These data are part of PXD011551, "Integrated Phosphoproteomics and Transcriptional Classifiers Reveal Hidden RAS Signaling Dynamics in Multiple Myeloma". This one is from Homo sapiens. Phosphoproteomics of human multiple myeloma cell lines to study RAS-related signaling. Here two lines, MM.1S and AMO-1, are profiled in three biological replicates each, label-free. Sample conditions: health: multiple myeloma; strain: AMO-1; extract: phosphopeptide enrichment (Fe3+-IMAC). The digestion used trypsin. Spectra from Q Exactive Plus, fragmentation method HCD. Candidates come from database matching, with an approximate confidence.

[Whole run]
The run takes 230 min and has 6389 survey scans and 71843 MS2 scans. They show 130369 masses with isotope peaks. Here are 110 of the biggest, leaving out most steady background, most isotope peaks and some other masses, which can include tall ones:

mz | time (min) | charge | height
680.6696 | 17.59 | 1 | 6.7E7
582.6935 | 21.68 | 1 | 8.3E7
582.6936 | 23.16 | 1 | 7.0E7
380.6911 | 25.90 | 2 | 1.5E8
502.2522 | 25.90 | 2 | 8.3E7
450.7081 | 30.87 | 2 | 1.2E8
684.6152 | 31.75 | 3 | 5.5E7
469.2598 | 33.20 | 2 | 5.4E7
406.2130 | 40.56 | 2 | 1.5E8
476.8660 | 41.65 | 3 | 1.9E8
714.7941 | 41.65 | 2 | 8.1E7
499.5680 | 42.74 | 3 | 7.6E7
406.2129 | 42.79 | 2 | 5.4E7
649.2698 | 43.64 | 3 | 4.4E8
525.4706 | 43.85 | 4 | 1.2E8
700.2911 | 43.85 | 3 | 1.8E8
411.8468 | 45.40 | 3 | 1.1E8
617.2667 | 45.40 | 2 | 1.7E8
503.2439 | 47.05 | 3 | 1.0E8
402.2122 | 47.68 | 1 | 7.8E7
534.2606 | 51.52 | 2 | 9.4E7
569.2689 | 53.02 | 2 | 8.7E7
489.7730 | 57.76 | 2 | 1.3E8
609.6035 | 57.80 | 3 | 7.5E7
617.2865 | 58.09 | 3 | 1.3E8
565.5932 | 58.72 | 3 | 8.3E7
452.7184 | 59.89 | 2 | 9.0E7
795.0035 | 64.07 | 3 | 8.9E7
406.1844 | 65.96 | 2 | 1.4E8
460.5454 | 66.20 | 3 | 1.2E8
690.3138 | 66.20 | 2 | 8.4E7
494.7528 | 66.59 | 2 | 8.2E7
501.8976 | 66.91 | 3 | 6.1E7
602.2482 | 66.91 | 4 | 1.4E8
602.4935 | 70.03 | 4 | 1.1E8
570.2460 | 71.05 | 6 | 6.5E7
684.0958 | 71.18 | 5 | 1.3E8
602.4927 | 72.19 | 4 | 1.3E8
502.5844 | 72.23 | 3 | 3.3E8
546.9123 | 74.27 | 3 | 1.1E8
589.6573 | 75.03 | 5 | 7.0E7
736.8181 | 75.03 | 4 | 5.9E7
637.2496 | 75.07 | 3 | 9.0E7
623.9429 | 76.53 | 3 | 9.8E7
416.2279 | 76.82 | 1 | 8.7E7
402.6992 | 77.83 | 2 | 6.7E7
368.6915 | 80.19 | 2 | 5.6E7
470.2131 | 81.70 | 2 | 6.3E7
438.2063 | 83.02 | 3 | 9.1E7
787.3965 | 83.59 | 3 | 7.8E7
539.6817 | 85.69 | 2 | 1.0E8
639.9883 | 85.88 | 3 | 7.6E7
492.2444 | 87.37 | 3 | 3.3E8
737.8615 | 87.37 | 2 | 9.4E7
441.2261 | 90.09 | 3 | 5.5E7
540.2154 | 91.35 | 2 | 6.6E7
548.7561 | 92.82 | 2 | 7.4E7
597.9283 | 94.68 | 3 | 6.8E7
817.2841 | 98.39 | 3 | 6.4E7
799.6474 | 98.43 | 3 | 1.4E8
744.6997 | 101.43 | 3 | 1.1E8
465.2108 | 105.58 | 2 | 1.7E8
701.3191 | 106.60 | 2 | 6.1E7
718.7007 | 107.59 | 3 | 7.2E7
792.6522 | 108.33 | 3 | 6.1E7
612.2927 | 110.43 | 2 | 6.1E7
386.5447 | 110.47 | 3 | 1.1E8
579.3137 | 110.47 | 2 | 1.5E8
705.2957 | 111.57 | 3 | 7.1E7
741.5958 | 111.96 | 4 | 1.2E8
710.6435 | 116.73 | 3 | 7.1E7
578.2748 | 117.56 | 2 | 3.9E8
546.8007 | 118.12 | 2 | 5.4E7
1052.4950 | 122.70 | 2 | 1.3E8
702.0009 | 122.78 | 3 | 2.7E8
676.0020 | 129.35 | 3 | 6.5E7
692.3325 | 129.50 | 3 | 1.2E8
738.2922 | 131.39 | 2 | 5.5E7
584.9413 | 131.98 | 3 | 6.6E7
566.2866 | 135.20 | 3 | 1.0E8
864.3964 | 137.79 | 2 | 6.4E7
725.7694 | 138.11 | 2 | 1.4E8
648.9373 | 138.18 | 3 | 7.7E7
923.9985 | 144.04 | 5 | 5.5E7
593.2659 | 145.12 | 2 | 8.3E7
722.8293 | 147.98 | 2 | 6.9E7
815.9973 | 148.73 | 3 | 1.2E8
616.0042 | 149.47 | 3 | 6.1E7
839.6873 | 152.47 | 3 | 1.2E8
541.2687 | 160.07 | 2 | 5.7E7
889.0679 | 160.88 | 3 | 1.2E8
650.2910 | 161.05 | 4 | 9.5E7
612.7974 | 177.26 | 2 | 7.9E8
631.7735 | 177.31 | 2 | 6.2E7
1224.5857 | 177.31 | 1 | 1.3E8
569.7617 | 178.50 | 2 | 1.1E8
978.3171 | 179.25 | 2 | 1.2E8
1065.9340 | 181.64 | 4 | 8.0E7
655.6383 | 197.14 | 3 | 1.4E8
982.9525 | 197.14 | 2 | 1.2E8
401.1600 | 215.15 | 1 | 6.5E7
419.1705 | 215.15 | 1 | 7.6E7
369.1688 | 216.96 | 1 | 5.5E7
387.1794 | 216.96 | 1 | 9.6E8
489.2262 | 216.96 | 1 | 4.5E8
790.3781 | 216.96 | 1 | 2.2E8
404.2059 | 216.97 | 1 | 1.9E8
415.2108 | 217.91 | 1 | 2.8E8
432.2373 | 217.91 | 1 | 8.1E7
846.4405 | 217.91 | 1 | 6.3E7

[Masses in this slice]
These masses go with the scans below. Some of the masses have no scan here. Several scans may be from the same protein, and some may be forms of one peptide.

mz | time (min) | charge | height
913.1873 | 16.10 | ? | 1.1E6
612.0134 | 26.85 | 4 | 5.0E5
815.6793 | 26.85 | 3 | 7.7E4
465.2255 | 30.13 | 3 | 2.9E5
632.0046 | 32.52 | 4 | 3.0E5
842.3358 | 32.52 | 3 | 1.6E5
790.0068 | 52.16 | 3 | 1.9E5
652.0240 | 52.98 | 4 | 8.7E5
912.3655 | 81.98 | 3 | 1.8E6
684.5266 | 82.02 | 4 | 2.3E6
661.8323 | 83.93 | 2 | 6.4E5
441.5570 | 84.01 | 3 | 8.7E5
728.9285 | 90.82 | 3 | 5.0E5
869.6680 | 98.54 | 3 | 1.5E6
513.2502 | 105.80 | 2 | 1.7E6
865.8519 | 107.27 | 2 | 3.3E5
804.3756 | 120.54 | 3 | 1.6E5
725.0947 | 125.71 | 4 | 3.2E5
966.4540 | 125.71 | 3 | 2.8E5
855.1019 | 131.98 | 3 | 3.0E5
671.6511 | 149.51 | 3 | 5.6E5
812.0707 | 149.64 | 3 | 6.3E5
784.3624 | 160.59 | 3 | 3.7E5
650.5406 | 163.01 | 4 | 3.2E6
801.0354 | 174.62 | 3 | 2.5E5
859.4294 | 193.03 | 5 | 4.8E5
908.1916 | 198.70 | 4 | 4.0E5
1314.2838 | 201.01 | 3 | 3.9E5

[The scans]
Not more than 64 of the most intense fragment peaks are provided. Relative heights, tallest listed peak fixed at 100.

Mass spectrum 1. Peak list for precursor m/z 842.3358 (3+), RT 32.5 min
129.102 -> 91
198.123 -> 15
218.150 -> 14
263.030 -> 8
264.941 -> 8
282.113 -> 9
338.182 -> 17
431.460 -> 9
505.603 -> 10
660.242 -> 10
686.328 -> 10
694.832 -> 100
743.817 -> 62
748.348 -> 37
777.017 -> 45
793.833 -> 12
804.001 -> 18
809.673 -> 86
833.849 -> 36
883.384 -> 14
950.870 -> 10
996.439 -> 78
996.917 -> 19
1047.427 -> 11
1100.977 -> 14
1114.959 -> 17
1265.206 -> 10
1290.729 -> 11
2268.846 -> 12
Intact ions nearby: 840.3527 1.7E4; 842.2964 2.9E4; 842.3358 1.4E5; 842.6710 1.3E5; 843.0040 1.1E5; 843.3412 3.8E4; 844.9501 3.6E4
Putative peptide: KS[+79.9663]AS[+79.9663]PEVSEGHENQHGQESEAK
Estimated probability: 90%
Annotation:
218.150	y2
748.348	y7
833.849	y15++
883.384	y16++
996.439	y18++
129.102	y1-H2O
198.123	b2-H3PO4
809.673	prec-H3PO4+++

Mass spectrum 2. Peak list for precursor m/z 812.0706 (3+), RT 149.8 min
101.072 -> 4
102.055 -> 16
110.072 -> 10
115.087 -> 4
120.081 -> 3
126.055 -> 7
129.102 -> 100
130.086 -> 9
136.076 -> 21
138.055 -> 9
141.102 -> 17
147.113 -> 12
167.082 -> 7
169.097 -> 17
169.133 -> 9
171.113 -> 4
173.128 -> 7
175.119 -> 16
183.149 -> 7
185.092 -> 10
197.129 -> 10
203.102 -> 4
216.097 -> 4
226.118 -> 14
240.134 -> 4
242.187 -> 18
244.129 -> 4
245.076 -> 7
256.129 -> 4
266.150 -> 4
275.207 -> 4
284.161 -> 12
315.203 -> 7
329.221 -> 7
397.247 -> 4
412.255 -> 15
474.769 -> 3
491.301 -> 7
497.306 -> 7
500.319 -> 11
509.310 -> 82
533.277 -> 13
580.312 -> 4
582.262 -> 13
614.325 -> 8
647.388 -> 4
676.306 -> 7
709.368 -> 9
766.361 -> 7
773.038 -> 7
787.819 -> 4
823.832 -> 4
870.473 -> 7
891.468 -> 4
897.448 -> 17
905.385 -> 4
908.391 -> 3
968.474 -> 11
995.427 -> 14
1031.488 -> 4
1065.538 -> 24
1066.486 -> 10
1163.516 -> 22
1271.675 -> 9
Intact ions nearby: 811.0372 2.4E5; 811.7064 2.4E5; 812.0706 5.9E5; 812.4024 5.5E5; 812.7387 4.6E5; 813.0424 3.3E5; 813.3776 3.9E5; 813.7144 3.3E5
Putative peptide: LKSPVLSNTTTEPASTMS[+79.9663]PPPAK
Estimated probability: 99%
Annotation:
147.113	y1
315.203	y3
412.255	y4
509.310	y5
676.306	y6
908.391	y8
995.427	y9
1163.516	y11
582.262	y11++
242.187	b2
329.221	b3
1271.675	b12
129.102	y1-H2O
130.086	y1-NH3
709.368	y7-H3PO4
897.448	y9-H3PO4
1065.538	y11-H3PO4
533.277	y11-H3PO4++
141.102	int(PA-CO)
167.082	int(SP-H2O)
169.097	int(PA)
169.133	int(PV-CO)
185.092	int(SP)
197.129	int(PV)
203.102	int(TT)
216.097	int(NT)
256.129	int(PAS)
266.150	int(PPA)
284.161	int(SPV)
397.247	int(SPVL)
102.055	imm E

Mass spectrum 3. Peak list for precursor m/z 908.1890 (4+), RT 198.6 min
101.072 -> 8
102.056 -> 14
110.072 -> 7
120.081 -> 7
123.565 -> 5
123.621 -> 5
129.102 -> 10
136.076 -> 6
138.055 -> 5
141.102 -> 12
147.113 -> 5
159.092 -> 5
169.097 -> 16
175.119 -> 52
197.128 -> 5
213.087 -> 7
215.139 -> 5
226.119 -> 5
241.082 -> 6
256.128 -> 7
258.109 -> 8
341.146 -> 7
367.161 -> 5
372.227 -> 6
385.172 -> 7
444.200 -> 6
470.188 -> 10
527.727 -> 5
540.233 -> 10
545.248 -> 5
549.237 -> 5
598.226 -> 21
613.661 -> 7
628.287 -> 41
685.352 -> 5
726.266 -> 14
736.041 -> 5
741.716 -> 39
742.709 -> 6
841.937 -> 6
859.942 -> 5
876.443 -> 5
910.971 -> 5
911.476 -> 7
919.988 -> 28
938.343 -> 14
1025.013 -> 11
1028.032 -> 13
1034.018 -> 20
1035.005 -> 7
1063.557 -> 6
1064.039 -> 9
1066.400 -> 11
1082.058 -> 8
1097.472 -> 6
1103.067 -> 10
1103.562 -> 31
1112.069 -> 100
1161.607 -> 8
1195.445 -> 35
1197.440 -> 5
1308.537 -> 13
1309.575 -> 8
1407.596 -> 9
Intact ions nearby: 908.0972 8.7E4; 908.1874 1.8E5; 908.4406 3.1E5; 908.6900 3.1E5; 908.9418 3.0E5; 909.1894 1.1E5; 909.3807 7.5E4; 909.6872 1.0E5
Putative peptide: [+42.0106]-MNRTT[+79.9663]PDQELVPASEPVWERPWSVEEIRR
Estimated probability: 85%
Other contenders: [+42.0106]-MNRT[+79.9663]TPDQELVPASEPVWERPWSVEEIRR - 5%
Annotation (first sequence):
175.119	y1
919.988	y14++
613.661	y14+++
1028.032	y16++
1112.069	y18++
741.716	y18+++
1161.607	y19++
444.200	b3
545.248	b4
726.266	b5
938.343	b7
1066.400	b8
1195.445	b9
598.226	b9++
1308.537	b10
1407.596	b11
911.476	y14-NH3++
1103.067	y18-H2O++
1103.562	y18-NH3++
628.287	b5-H3PO4
1097.472	b9-H3PO4
549.237	b9-H3PO4++
141.102	int(PA-CO)
169.097	int(PA)
197.128	int(VP)
213.087	int(PD)
256.128	int(PAS)
258.109	int(QE)
341.146	int(PDQ)
385.172	int(PASE)
470.188	int(PDQE)
101.072	imm Q
102.056	imm E
159.092	imm W

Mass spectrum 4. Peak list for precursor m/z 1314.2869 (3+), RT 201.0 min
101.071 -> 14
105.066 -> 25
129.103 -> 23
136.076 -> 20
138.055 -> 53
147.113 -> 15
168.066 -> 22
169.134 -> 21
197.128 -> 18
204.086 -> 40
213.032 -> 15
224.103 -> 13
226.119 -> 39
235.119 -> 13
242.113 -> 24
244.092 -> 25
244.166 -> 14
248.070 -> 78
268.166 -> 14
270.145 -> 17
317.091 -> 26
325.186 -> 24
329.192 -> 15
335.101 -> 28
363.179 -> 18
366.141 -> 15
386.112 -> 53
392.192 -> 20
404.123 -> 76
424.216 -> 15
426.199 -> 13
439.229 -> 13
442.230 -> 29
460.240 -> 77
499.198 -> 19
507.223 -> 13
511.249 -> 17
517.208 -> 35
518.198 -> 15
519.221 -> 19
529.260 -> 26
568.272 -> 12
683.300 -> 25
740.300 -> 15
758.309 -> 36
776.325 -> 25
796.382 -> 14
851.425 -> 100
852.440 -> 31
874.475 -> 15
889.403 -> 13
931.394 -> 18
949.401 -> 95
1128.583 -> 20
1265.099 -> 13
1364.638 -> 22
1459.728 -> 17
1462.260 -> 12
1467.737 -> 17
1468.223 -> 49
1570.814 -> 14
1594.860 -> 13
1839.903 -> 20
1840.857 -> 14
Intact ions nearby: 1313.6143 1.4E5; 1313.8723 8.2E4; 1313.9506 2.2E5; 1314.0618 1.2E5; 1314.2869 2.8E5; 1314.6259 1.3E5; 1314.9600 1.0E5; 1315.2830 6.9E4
Putative peptide: SC[+57.0215]SSISTALPQVNEDLVSLPHQLPEASEPPQS[+79.9663]PSEK picked at isotope +2
Estimated probability: 50%
Other contenders: SC[+57.0215]SSISTALPQVN[+0.9840]EDLVSLPHQLPEASEPPQS[+79.9663]PSEK picked at isotope +1 - 20%; SC[+57.0215]SSISTALPQVNEDLVSLPHQ[+0.9840]LPEASEPPQS[+79.9663]PSEK picked at isotope +1 - 10%; SC[+57.0215]SSISTALPQ[+0.9840]VNEDLVSLPHQLPEASEPPQS[+79.9663]PSEK picked at isotope +1 - 5%
Annotation (first sequence):
147.113	y1
460.240	y4
949.401	y8
248.070	b2
335.101	b3
129.103	y1-H2O
442.230	y4-H2O
529.260	y5-H3PO4
851.425	y8-H3PO4
931.394	y8-H2O
1364.638	y13-H3PO4
1467.737	y27-H3PO4++
317.091	b3-H2O
404.123	b4-H2O
517.208	b5-H2O
776.325	b8-H2O
889.403	b9-H2O
226.119	int(PQ)
235.119	int(PH)
244.092	int(NE)
325.186	int(PQV)
363.179	int(PHQ)
439.229	int(PQVN)
568.272	int(PQVNE)
683.300	int(PQVNED)
101.071	imm Q

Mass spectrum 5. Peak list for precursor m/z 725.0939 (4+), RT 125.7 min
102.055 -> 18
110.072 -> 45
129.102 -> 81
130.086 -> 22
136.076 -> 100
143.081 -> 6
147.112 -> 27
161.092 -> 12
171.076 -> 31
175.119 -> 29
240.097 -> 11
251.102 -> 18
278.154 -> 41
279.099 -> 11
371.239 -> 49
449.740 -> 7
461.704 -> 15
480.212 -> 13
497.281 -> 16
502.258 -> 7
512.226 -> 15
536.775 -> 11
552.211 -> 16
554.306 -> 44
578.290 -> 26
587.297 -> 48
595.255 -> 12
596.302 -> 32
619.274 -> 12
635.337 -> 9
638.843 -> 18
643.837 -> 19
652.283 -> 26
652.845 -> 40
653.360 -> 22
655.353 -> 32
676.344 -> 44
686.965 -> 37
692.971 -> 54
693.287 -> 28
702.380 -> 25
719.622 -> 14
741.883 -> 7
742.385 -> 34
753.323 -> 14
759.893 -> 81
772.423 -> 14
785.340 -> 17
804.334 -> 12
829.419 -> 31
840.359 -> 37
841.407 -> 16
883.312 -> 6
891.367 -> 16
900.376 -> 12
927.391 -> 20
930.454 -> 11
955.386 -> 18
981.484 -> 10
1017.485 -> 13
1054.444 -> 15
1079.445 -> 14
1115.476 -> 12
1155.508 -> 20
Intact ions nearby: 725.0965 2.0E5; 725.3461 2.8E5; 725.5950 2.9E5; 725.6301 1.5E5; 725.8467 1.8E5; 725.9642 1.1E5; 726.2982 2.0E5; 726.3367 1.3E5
Putative peptide: RKVTGTEGSSSTLVDYTSTSSTGGS[+79.9663]PVR
Estimated probability: 99%
Annotation:
175.119	y1
371.239	y3
595.255	y5
652.283	y6
753.323	y7
840.359	y8
927.391	y9
1115.476	y11
772.423	b7
502.258	b10++
596.302	b12++
652.845	b13++
702.380	b14++
759.893	b15++
841.407	b16++
497.281	y5-H3PO4
554.306	y6-H3PO4
655.353	y7-H3PO4
742.385	y8-H3PO4
829.419	y9-H3PO4
930.454	y10-H3PO4
1017.485	y11-H3PO4
1054.444	y21-H2O++
449.740	b9-H2O++
536.775	b11-H2O++
587.297	b12-H2O++
643.837	b13-H2O++
251.102	int(DY-CO)
279.099	int(DY)
102.055	imm E
136.076	imm Y

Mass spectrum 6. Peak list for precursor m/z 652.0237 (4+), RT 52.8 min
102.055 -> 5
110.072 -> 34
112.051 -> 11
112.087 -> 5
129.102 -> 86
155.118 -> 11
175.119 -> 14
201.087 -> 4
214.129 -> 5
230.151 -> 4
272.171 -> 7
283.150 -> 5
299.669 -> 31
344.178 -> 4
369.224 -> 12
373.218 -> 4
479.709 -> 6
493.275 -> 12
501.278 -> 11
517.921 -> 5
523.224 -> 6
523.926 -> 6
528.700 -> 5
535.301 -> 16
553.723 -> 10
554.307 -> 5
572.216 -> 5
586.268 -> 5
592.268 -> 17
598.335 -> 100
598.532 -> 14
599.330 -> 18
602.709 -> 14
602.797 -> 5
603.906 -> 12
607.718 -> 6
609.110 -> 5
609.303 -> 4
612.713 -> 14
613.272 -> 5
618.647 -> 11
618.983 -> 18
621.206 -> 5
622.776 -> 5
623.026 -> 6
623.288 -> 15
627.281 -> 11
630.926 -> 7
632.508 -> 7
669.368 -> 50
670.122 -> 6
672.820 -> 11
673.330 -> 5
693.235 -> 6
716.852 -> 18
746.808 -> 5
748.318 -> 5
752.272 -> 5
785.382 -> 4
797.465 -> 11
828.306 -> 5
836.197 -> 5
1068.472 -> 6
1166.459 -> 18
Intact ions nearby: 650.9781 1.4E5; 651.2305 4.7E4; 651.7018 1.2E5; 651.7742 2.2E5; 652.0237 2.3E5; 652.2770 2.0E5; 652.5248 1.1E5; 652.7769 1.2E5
Putative peptide: RGS[+79.9663]SSSS[+79.9663]PEHSASSDSTKAPQTPR picked at isotope +1
Estimated probability: 40%
Other contenders: RGSSSS[+79.9663]S[+79.9663]PEHSASSDSTKAPQTPR picked at isotope +1 - 15%; RGSS[+79.9663]SSS[+79.9663]PEHSASSDSTKAPQTPR picked at isotope +1 - 10%; RGSSS[+79.9663]SS[+79.9663]PEHSASSDSTKAPQTPR picked at isotope +1 - 10%
Annotation (first sequence):
175.119	y1
272.171	y2
373.218	y3
501.278	y4
598.335	y5
299.669	y5++
669.368	y6
797.465	y7
493.275	y9++
673.330	y13++
716.852	y14++
785.382	y15++
523.926	y15+++
214.129	b2
283.150	b3-H3PO4
621.206	b11-H2O++
627.281	prec-H3PO4++++
230.151	int(TK)
102.055	imm E
110.072	imm H
112.087	imm R-NH3

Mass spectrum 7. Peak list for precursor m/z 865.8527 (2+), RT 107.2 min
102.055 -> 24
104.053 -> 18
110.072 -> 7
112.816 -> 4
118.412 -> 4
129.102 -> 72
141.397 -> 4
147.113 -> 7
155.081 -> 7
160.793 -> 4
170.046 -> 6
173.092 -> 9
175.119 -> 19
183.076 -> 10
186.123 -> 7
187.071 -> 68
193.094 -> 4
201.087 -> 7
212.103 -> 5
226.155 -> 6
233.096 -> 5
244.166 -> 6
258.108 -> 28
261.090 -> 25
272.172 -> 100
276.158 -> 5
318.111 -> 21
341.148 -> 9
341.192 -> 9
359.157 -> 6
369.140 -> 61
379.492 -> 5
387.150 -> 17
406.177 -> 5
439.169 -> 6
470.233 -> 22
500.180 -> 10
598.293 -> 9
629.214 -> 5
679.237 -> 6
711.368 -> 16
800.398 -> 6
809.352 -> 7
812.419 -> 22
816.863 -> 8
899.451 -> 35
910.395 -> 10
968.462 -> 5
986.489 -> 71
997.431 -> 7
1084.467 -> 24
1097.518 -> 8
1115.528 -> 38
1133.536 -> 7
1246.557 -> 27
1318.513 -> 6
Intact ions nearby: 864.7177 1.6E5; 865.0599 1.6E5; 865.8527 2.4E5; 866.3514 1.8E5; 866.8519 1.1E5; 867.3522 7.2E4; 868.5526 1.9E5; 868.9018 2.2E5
Putative peptide: EAGEMESSTLQES[+79.9663]PR
Estimated probability: 99%
Annotation:
175.119	y1
272.172	y2
439.169	y3
809.352	y6
910.395	y7
997.431	y8
1084.467	y9
201.087	b2
258.108	b3
387.150	b4
341.192	y3-H3PO4
470.233	y4-H3PO4
598.293	y5-H3PO4
679.237	y5-NH3
711.368	y6-H3PO4
812.419	y7-H3PO4
899.451	y8-H3PO4
986.489	y9-H3PO4
1115.528	y10-H3PO4
1246.557	y11-H3PO4
183.076	b2-H2O
369.140	b4-H2O
500.180	b5-H2O
102.055	a1
173.092	a2
359.157	a4
816.863	prec-H3PO4++
187.071	int(GE)
233.096	int(EM-CO)
261.090	int(EM)
318.111	int(GEM)
104.053	imm M

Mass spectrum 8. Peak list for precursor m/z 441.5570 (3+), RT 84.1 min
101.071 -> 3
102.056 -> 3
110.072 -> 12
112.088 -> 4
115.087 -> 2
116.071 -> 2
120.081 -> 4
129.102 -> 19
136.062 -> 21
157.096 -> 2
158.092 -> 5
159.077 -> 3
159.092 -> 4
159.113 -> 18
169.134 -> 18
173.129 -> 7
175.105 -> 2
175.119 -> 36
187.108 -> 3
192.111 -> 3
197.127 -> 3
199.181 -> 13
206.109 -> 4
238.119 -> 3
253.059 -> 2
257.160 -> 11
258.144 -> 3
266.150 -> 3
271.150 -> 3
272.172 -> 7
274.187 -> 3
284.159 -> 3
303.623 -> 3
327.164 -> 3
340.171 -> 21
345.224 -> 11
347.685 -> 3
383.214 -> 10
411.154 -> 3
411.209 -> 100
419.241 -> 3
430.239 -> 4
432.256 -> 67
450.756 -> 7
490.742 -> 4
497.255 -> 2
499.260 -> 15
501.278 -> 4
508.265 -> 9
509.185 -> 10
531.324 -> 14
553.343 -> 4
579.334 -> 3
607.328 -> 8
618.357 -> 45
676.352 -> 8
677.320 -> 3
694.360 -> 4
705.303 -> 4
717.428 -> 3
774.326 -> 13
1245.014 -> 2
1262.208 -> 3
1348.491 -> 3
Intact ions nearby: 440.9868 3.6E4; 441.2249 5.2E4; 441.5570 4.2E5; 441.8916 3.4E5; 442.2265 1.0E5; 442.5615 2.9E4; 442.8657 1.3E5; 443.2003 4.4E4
Putative peptide: RNS[+79.9663]APVSVSAVR
Estimated probability: 99%
Annotation:
175.119	y1
274.187	y2
345.224	y3
432.256	y4
531.324	y5
618.357	y6
717.428	y7
271.150	b2
509.185	b4
303.623	b5++
705.303	b6
158.092	y1-NH3
257.160	y2-NH3
340.171	b3-H3PO4
411.209	b4-H3PO4
206.109	b4-H3PO4++
508.265	b5-H3PO4
607.328	b6-H3PO4
694.360	b7-H3PO4
774.326	b7-H2O
347.685	b7-H3PO4++
159.077	int(SA)
159.113	int(VS-CO)
169.134	int(PV-CO)
187.108	int(VS)
197.127	int(PV)
258.144	int(VSA)
266.150	int(PVS-H2O)
284.159	int(PVS)
112.088	imm R-NH3

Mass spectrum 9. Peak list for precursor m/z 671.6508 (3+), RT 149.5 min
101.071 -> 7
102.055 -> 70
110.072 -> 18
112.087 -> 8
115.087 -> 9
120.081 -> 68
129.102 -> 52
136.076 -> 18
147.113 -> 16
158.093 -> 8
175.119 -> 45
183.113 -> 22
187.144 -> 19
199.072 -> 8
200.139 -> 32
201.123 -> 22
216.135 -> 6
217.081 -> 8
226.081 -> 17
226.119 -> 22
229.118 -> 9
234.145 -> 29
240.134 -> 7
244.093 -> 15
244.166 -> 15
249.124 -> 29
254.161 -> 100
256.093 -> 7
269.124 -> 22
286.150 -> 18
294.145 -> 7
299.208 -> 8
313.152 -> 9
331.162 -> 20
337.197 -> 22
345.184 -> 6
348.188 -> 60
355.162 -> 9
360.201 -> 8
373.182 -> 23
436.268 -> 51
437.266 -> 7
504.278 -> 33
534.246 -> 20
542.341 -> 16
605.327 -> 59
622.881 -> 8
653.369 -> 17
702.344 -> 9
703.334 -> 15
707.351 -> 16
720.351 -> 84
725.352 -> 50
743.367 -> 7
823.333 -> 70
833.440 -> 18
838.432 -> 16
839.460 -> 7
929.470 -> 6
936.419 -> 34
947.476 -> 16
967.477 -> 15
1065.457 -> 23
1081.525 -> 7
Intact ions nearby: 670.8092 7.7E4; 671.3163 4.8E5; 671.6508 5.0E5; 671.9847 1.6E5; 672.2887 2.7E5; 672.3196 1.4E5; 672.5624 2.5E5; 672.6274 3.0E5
Putative peptide: RPT[+79.9663]VSSDLENIDTGVNSK picked at isotope +1
Estimated probability: 95%
Annotation:
147.113	y1
234.145	y2
348.188	y3
504.278	y5
605.327	y6
720.351	y7
833.440	y8
947.476	y9
254.161	b2
534.246	b4
823.333	b7
936.419	b8
1065.457	b9
129.102	y1-H2O
216.135	y2-H2O
331.162	y3-NH3
702.344	y7-H2O
929.470	y9-H2O
337.197	b3-H3PO4
436.268	b4-H3PO4
725.352	b7-H3PO4
967.477	b9-H3PO4
1081.525	b10-H3PO4
199.072	int(DT-H2O)
201.123	int(DL-CO)
217.081	int(DT)
226.081	int(EN-H2O)
229.118	int(DL)
244.093	int(EN)
102.055	imm E
112.087	imm R-NH3

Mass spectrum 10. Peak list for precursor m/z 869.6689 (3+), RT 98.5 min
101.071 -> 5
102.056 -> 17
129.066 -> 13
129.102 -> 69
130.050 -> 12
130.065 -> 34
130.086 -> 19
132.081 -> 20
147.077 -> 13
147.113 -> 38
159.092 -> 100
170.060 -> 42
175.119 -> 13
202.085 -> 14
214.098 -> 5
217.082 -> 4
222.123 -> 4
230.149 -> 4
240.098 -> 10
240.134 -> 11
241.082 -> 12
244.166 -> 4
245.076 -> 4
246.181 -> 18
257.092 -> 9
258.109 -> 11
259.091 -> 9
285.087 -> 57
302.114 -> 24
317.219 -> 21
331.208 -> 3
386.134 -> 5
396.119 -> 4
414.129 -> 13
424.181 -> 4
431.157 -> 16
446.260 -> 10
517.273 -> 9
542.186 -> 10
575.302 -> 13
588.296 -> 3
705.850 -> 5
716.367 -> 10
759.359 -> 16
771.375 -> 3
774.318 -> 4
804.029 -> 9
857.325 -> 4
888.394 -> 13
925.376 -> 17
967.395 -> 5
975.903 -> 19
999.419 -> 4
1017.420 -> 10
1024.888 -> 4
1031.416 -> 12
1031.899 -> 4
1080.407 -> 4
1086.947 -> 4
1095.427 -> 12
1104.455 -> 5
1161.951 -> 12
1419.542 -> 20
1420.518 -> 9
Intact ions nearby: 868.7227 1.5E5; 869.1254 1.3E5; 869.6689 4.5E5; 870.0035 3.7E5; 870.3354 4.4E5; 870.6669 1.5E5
Putative peptide: WDEQTSNTKGDDDEES[+79.9663]DEEAVK
Estimated probability: 99%
Annotation:
147.113	y1
246.181	y2
317.219	y3
446.260	y4
575.302	y5
857.325	y7
1024.888	y18++
302.114	b2
431.157	b3
129.102	y1-H2O
130.086	y1-NH3
759.359	y7-H3PO4
888.394	y8-H3PO4
1419.542	y13-H3PO4
774.318	y14-H3PO4++
925.376	y17-H3PO4++
975.903	y18-H3PO4++
1080.407	y19-NH3++
1104.455	y20-H3PO4++
542.186	b4-NH3
217.082	int(DE-CO)
230.149	int(TK)
240.098	int(EQ-H2O)
241.082	int(EE-H2O)
245.076	int(DE)
258.109	int(EQ)
259.091	int(EE)
101.071	imm Q
102.056	imm E
159.092	imm W

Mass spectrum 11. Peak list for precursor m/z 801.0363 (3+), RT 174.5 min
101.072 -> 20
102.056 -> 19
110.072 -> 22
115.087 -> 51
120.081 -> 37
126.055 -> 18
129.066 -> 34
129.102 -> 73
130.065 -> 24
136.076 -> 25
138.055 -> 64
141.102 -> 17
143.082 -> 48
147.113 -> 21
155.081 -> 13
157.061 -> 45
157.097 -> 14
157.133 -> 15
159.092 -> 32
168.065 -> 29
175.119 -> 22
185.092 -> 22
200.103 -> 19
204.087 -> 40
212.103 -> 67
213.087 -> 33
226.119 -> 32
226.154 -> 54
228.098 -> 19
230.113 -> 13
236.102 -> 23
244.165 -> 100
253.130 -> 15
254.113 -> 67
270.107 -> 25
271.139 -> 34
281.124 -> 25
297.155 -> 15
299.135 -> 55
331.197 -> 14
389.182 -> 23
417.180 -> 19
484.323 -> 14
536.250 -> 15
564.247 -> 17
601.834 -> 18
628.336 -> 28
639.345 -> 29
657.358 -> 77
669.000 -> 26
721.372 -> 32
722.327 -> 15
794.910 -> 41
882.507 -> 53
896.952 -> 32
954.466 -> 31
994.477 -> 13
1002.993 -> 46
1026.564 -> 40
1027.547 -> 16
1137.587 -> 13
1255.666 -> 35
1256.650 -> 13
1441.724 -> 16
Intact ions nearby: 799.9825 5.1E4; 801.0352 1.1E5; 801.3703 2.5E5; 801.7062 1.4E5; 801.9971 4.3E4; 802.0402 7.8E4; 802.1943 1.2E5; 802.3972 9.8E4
Putative peptide: AASS[+79.9663]PDGFFWTQGSPKPGTASPK
Estimated probability: 85%
Other contenders: AAS[+79.9663]SPDGFFWTQGSPKPGTASPK - 15%
Annotation (first sequence):
147.113	y1
244.165	y2
331.197	y3
657.358	y7
882.507	y9
1026.564	y11
1255.666	y13
628.336	y13++
721.372	y14++
794.910	y15++
896.952	y17++
954.466	y18++
1002.993	y19++
143.082	b2
230.113	b3
129.102	y1-H2O
226.154	y2-H2O
157.097	y3-H2O++
639.345	y7-H2O
1137.587	y12-NH3
994.477	y19-NH3++
212.103	b3-H2O
299.135	b4-H3PO4
115.087	a2
155.081	int(PG)
185.092	int(SP)
213.087	int(PD)
270.107	int(PDG)
564.247	int(PDGFF)
101.072	imm Q
120.081	imm F
159.092	imm W

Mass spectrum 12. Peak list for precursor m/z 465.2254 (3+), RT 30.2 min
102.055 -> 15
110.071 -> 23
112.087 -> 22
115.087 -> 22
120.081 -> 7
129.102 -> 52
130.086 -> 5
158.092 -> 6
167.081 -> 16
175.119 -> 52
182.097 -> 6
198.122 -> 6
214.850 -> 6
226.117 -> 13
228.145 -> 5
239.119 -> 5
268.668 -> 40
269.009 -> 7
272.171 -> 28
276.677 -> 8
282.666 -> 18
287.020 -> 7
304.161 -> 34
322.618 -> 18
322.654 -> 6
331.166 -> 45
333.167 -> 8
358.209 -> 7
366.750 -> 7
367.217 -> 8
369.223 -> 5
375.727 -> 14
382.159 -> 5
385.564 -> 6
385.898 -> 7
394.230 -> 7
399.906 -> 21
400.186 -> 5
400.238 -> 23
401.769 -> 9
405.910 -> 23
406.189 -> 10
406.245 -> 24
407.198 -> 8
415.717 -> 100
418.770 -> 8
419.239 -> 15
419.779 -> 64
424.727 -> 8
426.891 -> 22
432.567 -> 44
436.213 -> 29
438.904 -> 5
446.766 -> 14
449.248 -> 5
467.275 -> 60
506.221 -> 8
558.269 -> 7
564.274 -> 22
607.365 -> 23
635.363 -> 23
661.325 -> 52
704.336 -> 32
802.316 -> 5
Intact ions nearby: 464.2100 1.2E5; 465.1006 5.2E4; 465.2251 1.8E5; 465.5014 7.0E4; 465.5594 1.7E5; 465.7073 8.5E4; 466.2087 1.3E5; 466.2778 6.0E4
Putative peptide: ARAVS[+79.9663]PAPQSSSR
Estimated probability: 99%
Annotation:
175.119	y1
436.213	y4
564.274	y5
661.325	y6
331.166	y6++
228.145	b2
158.092	y1-NH3
467.275	b5-H3PO4
282.666	b6-H3PO4++
635.363	b7-H3PO4
432.567	prec-H3PO4+++
112.087	imm R-NH3

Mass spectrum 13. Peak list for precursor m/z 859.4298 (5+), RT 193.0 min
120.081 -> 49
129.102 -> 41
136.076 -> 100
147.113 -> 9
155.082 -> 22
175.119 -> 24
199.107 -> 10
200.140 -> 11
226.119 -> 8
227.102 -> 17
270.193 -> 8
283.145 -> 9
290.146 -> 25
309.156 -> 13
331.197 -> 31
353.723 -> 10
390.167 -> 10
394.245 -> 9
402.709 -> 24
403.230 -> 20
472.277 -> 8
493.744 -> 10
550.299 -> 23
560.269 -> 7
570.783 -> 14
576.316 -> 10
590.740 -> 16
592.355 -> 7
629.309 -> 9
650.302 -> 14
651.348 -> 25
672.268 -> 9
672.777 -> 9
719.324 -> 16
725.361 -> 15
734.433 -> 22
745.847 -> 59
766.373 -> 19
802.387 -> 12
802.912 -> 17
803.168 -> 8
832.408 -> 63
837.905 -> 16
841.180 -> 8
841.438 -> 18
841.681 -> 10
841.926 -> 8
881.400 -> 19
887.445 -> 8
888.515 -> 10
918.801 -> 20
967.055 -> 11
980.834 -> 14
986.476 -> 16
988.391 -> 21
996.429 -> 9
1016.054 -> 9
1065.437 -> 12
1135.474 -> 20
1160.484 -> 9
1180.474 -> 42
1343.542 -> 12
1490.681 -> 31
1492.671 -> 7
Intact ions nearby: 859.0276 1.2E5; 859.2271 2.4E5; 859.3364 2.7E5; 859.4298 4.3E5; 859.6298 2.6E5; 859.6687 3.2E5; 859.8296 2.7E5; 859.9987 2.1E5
Putative peptide: RLS[+79.9663]NVS[+79.9663]LPGPGLSVPRPLQPEYVALPSEESHVHQEPSK picked at isotope +2
Estimated probability: 90%
Annotation:
147.113	y1
331.197	y3
725.361	y6
1490.681	y13
745.847	y13++
802.387	y14++
837.905	y15++
887.445	y16++
918.801	y24+++
980.834	y26+++
270.193	b2
650.302	b5
129.102	y1-H2O
719.324	b6-H3PO4
832.408	b7-H3PO4
986.476	b9-H3PO4
493.744	b9-H3PO4++
570.783	b11-H3PO4++
1016.054	b19-H3PO4++
309.156	int(PGPG)
390.167	int(PEY)
560.269	int(PEYVA)
592.355	int(PRPLQ)
136.076	imm Y

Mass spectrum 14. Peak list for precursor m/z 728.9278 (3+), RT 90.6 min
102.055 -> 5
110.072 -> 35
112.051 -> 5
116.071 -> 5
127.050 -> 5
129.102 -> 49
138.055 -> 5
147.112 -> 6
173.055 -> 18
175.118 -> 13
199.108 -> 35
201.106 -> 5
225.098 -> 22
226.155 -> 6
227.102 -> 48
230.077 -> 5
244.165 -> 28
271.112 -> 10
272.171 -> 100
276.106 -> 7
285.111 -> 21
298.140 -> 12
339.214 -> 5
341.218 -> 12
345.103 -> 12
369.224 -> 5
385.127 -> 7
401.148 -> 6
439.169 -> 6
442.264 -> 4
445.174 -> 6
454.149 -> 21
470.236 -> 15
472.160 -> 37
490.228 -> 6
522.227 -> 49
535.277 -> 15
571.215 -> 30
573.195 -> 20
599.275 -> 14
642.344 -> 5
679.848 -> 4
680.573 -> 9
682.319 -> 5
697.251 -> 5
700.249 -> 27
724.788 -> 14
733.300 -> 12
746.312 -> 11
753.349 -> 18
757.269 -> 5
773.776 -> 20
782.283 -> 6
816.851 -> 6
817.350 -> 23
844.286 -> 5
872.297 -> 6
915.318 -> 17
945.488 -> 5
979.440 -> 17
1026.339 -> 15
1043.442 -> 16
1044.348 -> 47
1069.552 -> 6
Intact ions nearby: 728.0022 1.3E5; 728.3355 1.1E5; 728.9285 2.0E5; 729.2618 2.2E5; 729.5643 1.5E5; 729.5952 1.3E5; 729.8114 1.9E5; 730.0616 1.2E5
Putative peptide: HSC[+57.0215]SPMGDGDPEAM[+15.9949]EES[+79.9663]PR
Estimated probability: 99%
Annotation:
175.118	y1
272.171	y2
439.169	y3
697.251	y5
844.286	y6
915.318	y7
225.098	b2
385.127	b3
472.160	b4
285.111	b5++
700.249	b6
757.269	b7
872.297	b8
1044.348	b10
571.215	b11++
470.236	y4-H3PO4
599.275	y5-H3PO4
746.312	y6-H3PO4
817.350	y7-H3PO4
1043.442	y9-H3PO4
522.227	y9-H3PO4++
454.149	b4-H2O
276.106	b5-H2O++
1026.339	b10-H2O
173.055	int(GD)
199.108	int(PE-CO)
227.102	int(PE)
230.077	int(GDG)
298.140	int(PEA)
345.103	int(GDGD)
401.148	int(PMGD)
445.174	int(PEAM[+15.9949])
573.195	int(PMGDGD)
102.055	imm E
110.072	imm H

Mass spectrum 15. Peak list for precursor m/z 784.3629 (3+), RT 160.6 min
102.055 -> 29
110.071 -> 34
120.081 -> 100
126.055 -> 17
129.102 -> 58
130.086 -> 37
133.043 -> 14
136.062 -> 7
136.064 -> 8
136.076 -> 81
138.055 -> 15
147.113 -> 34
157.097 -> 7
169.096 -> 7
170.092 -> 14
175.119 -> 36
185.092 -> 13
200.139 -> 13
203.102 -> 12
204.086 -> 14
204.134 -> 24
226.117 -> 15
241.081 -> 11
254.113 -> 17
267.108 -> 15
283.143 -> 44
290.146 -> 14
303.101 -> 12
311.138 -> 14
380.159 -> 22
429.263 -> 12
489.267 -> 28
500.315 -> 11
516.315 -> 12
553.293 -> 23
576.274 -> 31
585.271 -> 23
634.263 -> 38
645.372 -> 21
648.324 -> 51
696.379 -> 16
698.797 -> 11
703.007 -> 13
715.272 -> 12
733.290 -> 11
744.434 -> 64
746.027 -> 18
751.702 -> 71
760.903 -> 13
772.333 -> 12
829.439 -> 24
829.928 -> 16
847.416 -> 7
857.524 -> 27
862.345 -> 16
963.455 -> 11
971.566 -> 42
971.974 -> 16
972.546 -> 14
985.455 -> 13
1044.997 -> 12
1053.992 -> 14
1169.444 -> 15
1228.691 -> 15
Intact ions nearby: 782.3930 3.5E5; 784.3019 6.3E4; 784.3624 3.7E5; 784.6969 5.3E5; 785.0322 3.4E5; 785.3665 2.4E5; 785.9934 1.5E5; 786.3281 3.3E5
Putative peptide: FYS[+79.9663]SEHEYSGLNIVRPSTGK
Estimated probability: 75%
Other contenders: FYSS[+79.9663]EHEYSGLNIVRPSTGK - 25%
Annotation (first sequence):
147.113	y1
204.134	y2
489.267	y5
645.372	y6
744.434	y7
857.524	y8
429.263	y8++
971.566	y9
1228.691	y12
696.379	y13++
760.903	y14++
829.439	y15++
311.138	b2
129.102	y1-H2O
130.086	y1-NH3
971.974	y18-H3PO4++
380.159	b3-H3PO4
733.290	b6-H3PO4
862.345	b7-H3PO4
1169.444	b10-H3PO4
698.797	b12-H3PO4++
1053.992	b19-H3PO4++
283.143	a2
751.702	prec-H3PO4+++
157.097	int(PS-CO)
185.092	int(PS)
267.108	int(EH)
102.055	imm E
110.071	imm H
120.081	imm F
136.076	imm Y

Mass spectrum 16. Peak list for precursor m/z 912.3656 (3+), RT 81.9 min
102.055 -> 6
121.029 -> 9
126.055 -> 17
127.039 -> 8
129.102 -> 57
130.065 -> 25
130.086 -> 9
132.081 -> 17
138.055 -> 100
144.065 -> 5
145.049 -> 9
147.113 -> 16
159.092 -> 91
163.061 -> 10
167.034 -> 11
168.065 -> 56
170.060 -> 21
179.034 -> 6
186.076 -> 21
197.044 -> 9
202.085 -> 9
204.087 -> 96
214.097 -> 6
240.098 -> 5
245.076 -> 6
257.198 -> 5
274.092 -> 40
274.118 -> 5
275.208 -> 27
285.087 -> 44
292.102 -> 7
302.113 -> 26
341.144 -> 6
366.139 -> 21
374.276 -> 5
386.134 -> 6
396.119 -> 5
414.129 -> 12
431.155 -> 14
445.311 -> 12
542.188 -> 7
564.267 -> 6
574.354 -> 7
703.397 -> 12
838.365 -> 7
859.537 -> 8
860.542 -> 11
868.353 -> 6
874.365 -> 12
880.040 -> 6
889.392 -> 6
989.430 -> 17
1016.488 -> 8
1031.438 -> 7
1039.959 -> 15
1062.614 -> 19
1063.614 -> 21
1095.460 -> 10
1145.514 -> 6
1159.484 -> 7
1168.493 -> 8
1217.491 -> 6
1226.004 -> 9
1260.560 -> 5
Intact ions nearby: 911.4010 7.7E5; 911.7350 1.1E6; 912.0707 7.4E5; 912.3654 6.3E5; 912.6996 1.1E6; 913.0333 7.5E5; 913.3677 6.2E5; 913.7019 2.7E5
Compared with scan 10, the neutral mass is about 128.09 Da heavier. Recurring here: that scan's b2, b3 and y1. Shifted by that mass: that scan's y2 to 374.276 (y3 here), y3 to 445.311 (y4 here), y4 to 574.354 (y5 here), y5 to 703.397 (y6 here).
Putative peptide: WDEQTSNTKGDDDEES[+79.9663]DEEAVKK
Estimated probability: 98%
Annotation:
147.113	y1
275.208	y2
374.276	y3
445.311	y4
574.354	y5
703.397	y6
1217.491	y21++
302.113	b2
431.155	b3
129.102	y1-H2O
130.086	y1-NH3
257.198	y2-H2O
1016.488	y9-H3PO4
1260.560	y11-H3PO4
838.365	y15-H3PO4++
989.430	y18-H3PO4++
1039.959	y19-H3PO4++
1168.493	y21-H3PO4++
542.188	b4-NH3
274.118	a2
102.055	imm E
159.092	imm W

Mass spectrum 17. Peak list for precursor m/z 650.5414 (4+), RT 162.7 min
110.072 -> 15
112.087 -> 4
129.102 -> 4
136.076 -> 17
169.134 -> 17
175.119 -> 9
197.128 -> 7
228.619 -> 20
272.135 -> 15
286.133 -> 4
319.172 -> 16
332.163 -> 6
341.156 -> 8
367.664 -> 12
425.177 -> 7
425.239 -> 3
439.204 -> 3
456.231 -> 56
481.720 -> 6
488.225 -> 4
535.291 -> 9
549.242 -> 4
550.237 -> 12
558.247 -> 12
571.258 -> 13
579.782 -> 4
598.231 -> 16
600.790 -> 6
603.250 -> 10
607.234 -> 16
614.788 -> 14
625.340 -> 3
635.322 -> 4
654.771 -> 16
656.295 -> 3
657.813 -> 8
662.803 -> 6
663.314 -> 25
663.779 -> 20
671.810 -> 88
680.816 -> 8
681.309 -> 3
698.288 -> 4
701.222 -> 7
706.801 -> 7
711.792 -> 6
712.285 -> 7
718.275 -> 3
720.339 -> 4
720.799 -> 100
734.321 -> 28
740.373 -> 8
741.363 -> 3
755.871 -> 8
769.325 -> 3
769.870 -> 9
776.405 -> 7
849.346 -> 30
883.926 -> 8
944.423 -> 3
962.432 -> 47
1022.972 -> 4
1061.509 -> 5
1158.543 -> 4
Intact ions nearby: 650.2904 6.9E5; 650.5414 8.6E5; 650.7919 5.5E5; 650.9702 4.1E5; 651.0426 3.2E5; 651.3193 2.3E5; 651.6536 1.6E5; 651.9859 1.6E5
Putative peptide: RDS[+79.9663]FDDRGPSLNPVLDYDHGSR picked at isotope +1
Estimated probability: 90%
Annotation:
175.119	y1
319.172	y3
456.231	y4
228.619	y4++
571.258	y5
286.133	y5++
734.321	y6
367.664	y6++
849.346	y7
425.177	y7++
962.432	y8
481.720	y8++
1061.509	y9
1158.543	y10
579.782	y10++
272.135	b2
701.222	b5
607.234	b10++
663.779	b11++
720.799	b12++
769.325	b13++
439.204	y4-NH3
944.423	y8-H2O
341.156	b3-H3PO4
488.225	b4-H3PO4
603.250	b5-H3PO4
718.275	b6-H3PO4
558.247	b10-H3PO4++
598.231	b10-H2O++
614.788	b11-H3PO4++
654.771	b11-H2O++
671.810	b12-H3PO4++
711.792	b12-H2O++
712.285	b12-NH3++
720.339	b13-H3PO4++
769.870	b14-H3PO4++
883.926	b16-H3PO4++
1022.972	b18-H3PO4++
169.134	int(PV-CO)
197.128	int(PV)
425.239	int(PVLD)
110.072	imm H
112.087	imm R-NH3
136.076	imm Y

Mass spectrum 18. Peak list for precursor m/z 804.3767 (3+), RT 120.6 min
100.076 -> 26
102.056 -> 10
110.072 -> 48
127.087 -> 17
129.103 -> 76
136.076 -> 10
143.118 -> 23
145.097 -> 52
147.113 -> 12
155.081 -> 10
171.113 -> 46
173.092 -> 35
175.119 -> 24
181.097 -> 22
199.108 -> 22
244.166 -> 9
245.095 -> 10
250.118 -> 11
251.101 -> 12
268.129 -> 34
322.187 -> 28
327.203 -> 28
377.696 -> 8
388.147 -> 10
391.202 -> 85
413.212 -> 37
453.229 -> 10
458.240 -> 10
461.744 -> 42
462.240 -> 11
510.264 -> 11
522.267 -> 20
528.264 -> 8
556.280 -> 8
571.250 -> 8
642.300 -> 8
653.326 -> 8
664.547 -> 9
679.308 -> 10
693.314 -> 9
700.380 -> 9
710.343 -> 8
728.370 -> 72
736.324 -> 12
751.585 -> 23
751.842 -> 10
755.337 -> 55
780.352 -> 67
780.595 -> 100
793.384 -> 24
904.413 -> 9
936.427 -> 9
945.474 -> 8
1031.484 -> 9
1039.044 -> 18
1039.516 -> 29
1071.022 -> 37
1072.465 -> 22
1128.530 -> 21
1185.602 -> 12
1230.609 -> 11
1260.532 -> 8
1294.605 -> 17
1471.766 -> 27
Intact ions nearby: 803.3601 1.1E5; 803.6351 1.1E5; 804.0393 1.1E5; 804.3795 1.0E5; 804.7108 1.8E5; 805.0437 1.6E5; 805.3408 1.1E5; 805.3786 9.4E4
Putative peptide: ATGNDLRPPPPS[+79.9663]PSSDLTHPM[+15.9949]K
Estimated probability: 90%
Annotation:
147.113	y1
391.202	y3
528.264	y4
1031.484	y9
1128.530	y10
173.092	b2
728.370	b7
413.212	b8++
461.744	b9++
510.264	b10++
642.300	b12++
129.103	y1-H2O
327.203	y3-CH4SO
1294.605	y12-H3PO4
736.324	y13-H2O++
793.384	y15-H3PO4++
1071.022	y20-H3PO4++
155.081	b2-H2O
453.229	b9-NH3++
1185.602	b12-H3PO4
145.097	a2
388.147	int(TGND)
110.072	imm H

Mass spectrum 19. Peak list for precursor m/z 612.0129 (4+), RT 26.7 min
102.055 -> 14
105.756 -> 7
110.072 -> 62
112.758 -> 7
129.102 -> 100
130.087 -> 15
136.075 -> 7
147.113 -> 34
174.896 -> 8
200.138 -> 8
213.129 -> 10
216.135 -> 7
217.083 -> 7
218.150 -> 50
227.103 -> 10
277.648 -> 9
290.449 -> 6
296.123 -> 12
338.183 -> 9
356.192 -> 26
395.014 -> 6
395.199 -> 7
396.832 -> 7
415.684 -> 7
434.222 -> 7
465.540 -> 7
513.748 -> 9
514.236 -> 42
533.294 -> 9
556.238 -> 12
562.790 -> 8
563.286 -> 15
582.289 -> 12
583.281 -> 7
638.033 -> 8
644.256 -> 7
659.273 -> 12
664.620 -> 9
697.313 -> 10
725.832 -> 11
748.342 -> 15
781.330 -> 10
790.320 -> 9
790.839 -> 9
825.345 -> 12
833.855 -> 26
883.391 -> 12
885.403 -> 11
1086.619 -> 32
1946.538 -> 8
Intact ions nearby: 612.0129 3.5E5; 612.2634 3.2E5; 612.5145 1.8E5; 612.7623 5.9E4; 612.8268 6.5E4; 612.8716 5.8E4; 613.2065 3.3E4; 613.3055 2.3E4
Compared with scan 1, the neutral mass is about 79.96 Da lighter. Recurring here: scan 1's y2, y7, y15++ and y16++.
Putative peptide: KSAS[+79.9663]PEVSEGHENQHGQESEAK
Estimated probability: 95%
Annotation:
147.113	y1
218.150	y2
434.222	y4
748.342	y7
885.403	y8
697.313	y12++
833.855	y15++
556.238	y15+++
883.391	y16++
664.620	y18+++
216.135	b2
129.102	y1-H2O
130.087	y1-NH3
200.138	y2-H2O
781.330	y14-H2O++
825.345	y15-NH3++
356.192	b4-H3PO4
582.289	b6-H3PO4
217.083	int(SE)
227.103	int(PE)
102.055	imm E
110.072	imm H

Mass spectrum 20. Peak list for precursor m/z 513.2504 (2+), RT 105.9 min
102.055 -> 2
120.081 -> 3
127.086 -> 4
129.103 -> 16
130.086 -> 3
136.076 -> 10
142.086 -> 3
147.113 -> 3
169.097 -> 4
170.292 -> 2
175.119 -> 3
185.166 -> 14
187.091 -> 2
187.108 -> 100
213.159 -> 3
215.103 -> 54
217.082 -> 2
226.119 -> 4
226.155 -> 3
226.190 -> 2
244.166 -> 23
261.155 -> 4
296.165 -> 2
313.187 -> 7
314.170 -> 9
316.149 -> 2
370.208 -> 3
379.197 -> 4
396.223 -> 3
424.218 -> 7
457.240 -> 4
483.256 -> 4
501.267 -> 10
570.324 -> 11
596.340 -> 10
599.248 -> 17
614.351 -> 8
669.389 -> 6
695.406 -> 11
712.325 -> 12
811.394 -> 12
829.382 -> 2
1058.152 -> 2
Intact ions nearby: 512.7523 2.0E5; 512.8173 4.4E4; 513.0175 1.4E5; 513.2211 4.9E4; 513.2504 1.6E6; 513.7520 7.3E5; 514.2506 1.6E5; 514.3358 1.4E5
Putative peptide: DVVLSTS[+79.9663]PK
Estimated probability: 90%
Other contenders: DVVLS[+79.9663]TSPK - 5%
Annotation (first sequence):
147.113	y1
244.166	y2
599.248	y5
712.325	y6
811.394	y7
215.103	b2
314.170	b3
129.103	y1-H2O
130.086	y1-NH3
226.155	y2-H2O
313.187	y3-H3PO4
501.267	y5-H3PO4
614.351	y6-H3PO4
296.165	b3-H2O
187.108	a2
185.166	int(VL-CO)
213.159	int(VL)

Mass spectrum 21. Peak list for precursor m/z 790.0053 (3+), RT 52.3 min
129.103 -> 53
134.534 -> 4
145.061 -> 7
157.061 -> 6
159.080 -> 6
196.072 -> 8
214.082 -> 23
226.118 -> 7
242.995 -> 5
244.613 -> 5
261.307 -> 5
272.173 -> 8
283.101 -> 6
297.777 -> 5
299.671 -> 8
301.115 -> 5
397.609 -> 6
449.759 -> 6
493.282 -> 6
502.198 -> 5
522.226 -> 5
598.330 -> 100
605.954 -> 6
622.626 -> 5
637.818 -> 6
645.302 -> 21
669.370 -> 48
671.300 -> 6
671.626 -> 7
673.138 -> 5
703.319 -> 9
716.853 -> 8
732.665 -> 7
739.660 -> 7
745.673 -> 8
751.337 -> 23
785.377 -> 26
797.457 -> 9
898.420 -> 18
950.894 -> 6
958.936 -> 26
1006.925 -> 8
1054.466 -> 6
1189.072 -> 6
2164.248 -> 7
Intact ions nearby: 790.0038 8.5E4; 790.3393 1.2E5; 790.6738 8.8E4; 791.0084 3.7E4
Putative peptide: GSSSSS[+79.9663]PEHSASSDSTKAPQTPR
Estimated probability: 55%
Other contenders: GSS[+79.9663]SSSPEHSASSDSTKAPQTPR - 25%; GSSS[+79.9663]SSPEHSASSDSTKAPQTPR - 10%; GSSSS[+79.9663]SPEHSASSDSTKAPQTPR - 5%
Annotation (first sequence):
272.173	y2
598.330	y5
299.671	y5++
669.370	y6
797.457	y7
449.759	y8++
493.282	y9++
637.818	y12++
716.853	y14++
785.377	y15++
898.420	y17++
145.061	b2
214.082	b3-H2O
301.115	b4-H2O
226.118	int(PQ)

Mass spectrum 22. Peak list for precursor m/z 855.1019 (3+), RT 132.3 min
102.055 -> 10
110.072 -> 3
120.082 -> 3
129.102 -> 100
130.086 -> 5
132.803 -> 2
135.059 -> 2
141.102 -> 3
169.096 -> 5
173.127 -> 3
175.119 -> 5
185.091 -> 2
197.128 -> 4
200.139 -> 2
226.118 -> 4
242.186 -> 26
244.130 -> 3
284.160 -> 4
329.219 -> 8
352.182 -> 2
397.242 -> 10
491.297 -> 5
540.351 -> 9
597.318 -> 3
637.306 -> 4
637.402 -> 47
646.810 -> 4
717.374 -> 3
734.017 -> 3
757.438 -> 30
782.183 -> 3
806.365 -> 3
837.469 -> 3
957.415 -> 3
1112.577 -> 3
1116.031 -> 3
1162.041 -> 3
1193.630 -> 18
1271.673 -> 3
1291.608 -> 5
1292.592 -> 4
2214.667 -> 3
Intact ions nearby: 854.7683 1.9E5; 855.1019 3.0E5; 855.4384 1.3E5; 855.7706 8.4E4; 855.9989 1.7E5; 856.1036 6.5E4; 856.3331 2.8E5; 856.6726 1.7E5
Putative peptide: LKSPVLSNTTTEPASTMS[+79.9663]PPPAKK picked at isotope +1
Estimated probability: 80%
Annotation:
540.351	y5
637.402	y6
1291.608	y12
242.186	b2
329.219	b3
1271.673	b12
129.102	y1-H2O
130.086	y1-NH3
837.469	y8-H3PO4
1193.630	y12-H3PO4
597.318	y12-H3PO4++
637.306	y12-H2O++
284.160	int(SPV)
397.242	int(SPVL)
491.297	int(PPPAK)
102.055	imm E

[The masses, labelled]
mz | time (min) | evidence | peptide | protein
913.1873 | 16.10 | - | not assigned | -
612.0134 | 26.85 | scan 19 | KSAS[+79.9663]PEVSEGHENQHGQESEAK | RNASEH1
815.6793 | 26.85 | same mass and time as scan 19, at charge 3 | KSAS[+79.9663]PEVSEGHENQHGQESEAK | RNASEH1
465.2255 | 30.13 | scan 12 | ARAVS[+79.9663]PAPQSSSR | USP36
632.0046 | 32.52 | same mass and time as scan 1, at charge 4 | KS[+79.9663]AS[+79.9663]PEVSEGHENQHGQESEAK | RNASEH1
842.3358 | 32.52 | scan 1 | KS[+79.9663]AS[+79.9663]PEVSEGHENQHGQESEAK | RNASEH1
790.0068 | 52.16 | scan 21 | GSSSSS[+79.9663]PEHSASSDSTKAPQTPR (site uncertain) | USP36
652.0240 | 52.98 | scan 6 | RGS[+79.9663]SSSS[+79.9663]PEHSASSDSTKAPQTPR picked at isotope +1 (only a guess) | USP36, if the peptide is right
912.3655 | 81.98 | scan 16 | WDEQTSNTKGDDDEES[+79.9663]DEEAVKK | PRPF3
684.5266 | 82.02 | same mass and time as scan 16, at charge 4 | WDEQTSNTKGDDDEES[+79.9663]DEEAVKK | PRPF3
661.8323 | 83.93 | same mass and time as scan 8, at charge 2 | RNS[+79.9663]APVSVSAVR | ARHGAP31
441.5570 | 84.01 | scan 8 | RNS[+79.9663]APVSVSAVR | ARHGAP31
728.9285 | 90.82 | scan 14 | HSC[+57.0215]SPMGDGDPEAM[+15.9949]EES[+79.9663]PR | USP36
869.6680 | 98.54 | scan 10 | WDEQTSNTKGDDDEES[+79.9663]DEEAVK | PRPF3
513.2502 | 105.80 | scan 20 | DVVLSTS[+79.9663]PK (site uncertain) | USP36
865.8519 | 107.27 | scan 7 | EAGEMESSTLQES[+79.9663]PR | ARHGAP31
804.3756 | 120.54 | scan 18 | ATGNDLRPPPPS[+79.9663]PSSDLTHPM[+15.9949]K | USP36
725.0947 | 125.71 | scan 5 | RKVTGTEGSSSTLVDYTSTSSTGGS[+79.9663]PVR | RBBP6
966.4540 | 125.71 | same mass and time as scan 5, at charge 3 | RKVTGTEGSSSTLVDYTSTSSTGGS[+79.9663]PVR | RBBP6
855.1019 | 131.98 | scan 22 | LKSPVLSNTTTEPASTMS[+79.9663]PPPAKK picked at isotope +1 (uncertain) | USP36, if the peptide is right
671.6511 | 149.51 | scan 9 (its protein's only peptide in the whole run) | RPT[+79.9663]VSSDLENIDTGVNSK picked at isotope +1 | CCNB2 (rests on one peptide)
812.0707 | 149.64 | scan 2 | LKSPVLSNTTTEPASTMS[+79.9663]PPPAK | USP36
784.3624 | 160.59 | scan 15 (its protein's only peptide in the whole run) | FYS[+79.9663]SEHEYSGLNIVRPSTGK (site uncertain) | UBXN2B (rests on one peptide)
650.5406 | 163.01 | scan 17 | RDS[+79.9663]FDDRGPSLNPVLDYDHGSR picked at isotope +1 | MATR3
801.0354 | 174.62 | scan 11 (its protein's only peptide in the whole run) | AASS[+79.9663]PDGFFWTQGSPKPGTASPK (site uncertain) | PRAG1 (rests on one peptide)
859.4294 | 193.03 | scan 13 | RLS[+79.9663]NVS[+79.9663]LPGPGLSVPRPLQPEYVALPSEESHVHQEPSK picked at isotope +2 | PRKD3
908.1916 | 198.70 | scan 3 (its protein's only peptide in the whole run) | [+42.0106]-MNRTT[+79.9663]PDQELVPASEPVWERPWSVEEIRR (site uncertain) | WASHC2C (rests on one peptide)
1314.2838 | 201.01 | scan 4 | SC[+57.0215]SSISTALPQVNEDLVSLPHQLPEASEPPQS[+79.9663]PSEK picked at isotope +2 (uncertain) | USP36

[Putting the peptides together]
- Scans 2, 4, 12, 14, 18, 20 and 21: 7 peptides of Ubiquitin carboxyl-terminal hydrolase 36 (USP36, Q9P275). These scans cover residues 576-584, 609-631, 665-687, 702-723, 738-750, 776-811 and 936-954 of its 1123 residues. Scans 6 and 22 may belong here too.
- Scans 7 and 8: 2 peptides of Rho GTPase-activating protein 31 (ARHGAP31, Q2M1Z3). These scans cover residues 617-631 and 1176-1187 of its 1444 residues.
- Scans 10 and 16: 2 peptides of U4/U6 small nuclear ribonucleoprotein Prp3 (PRPF3, O43395). These scans cover residues 604-626 of its 683 residues.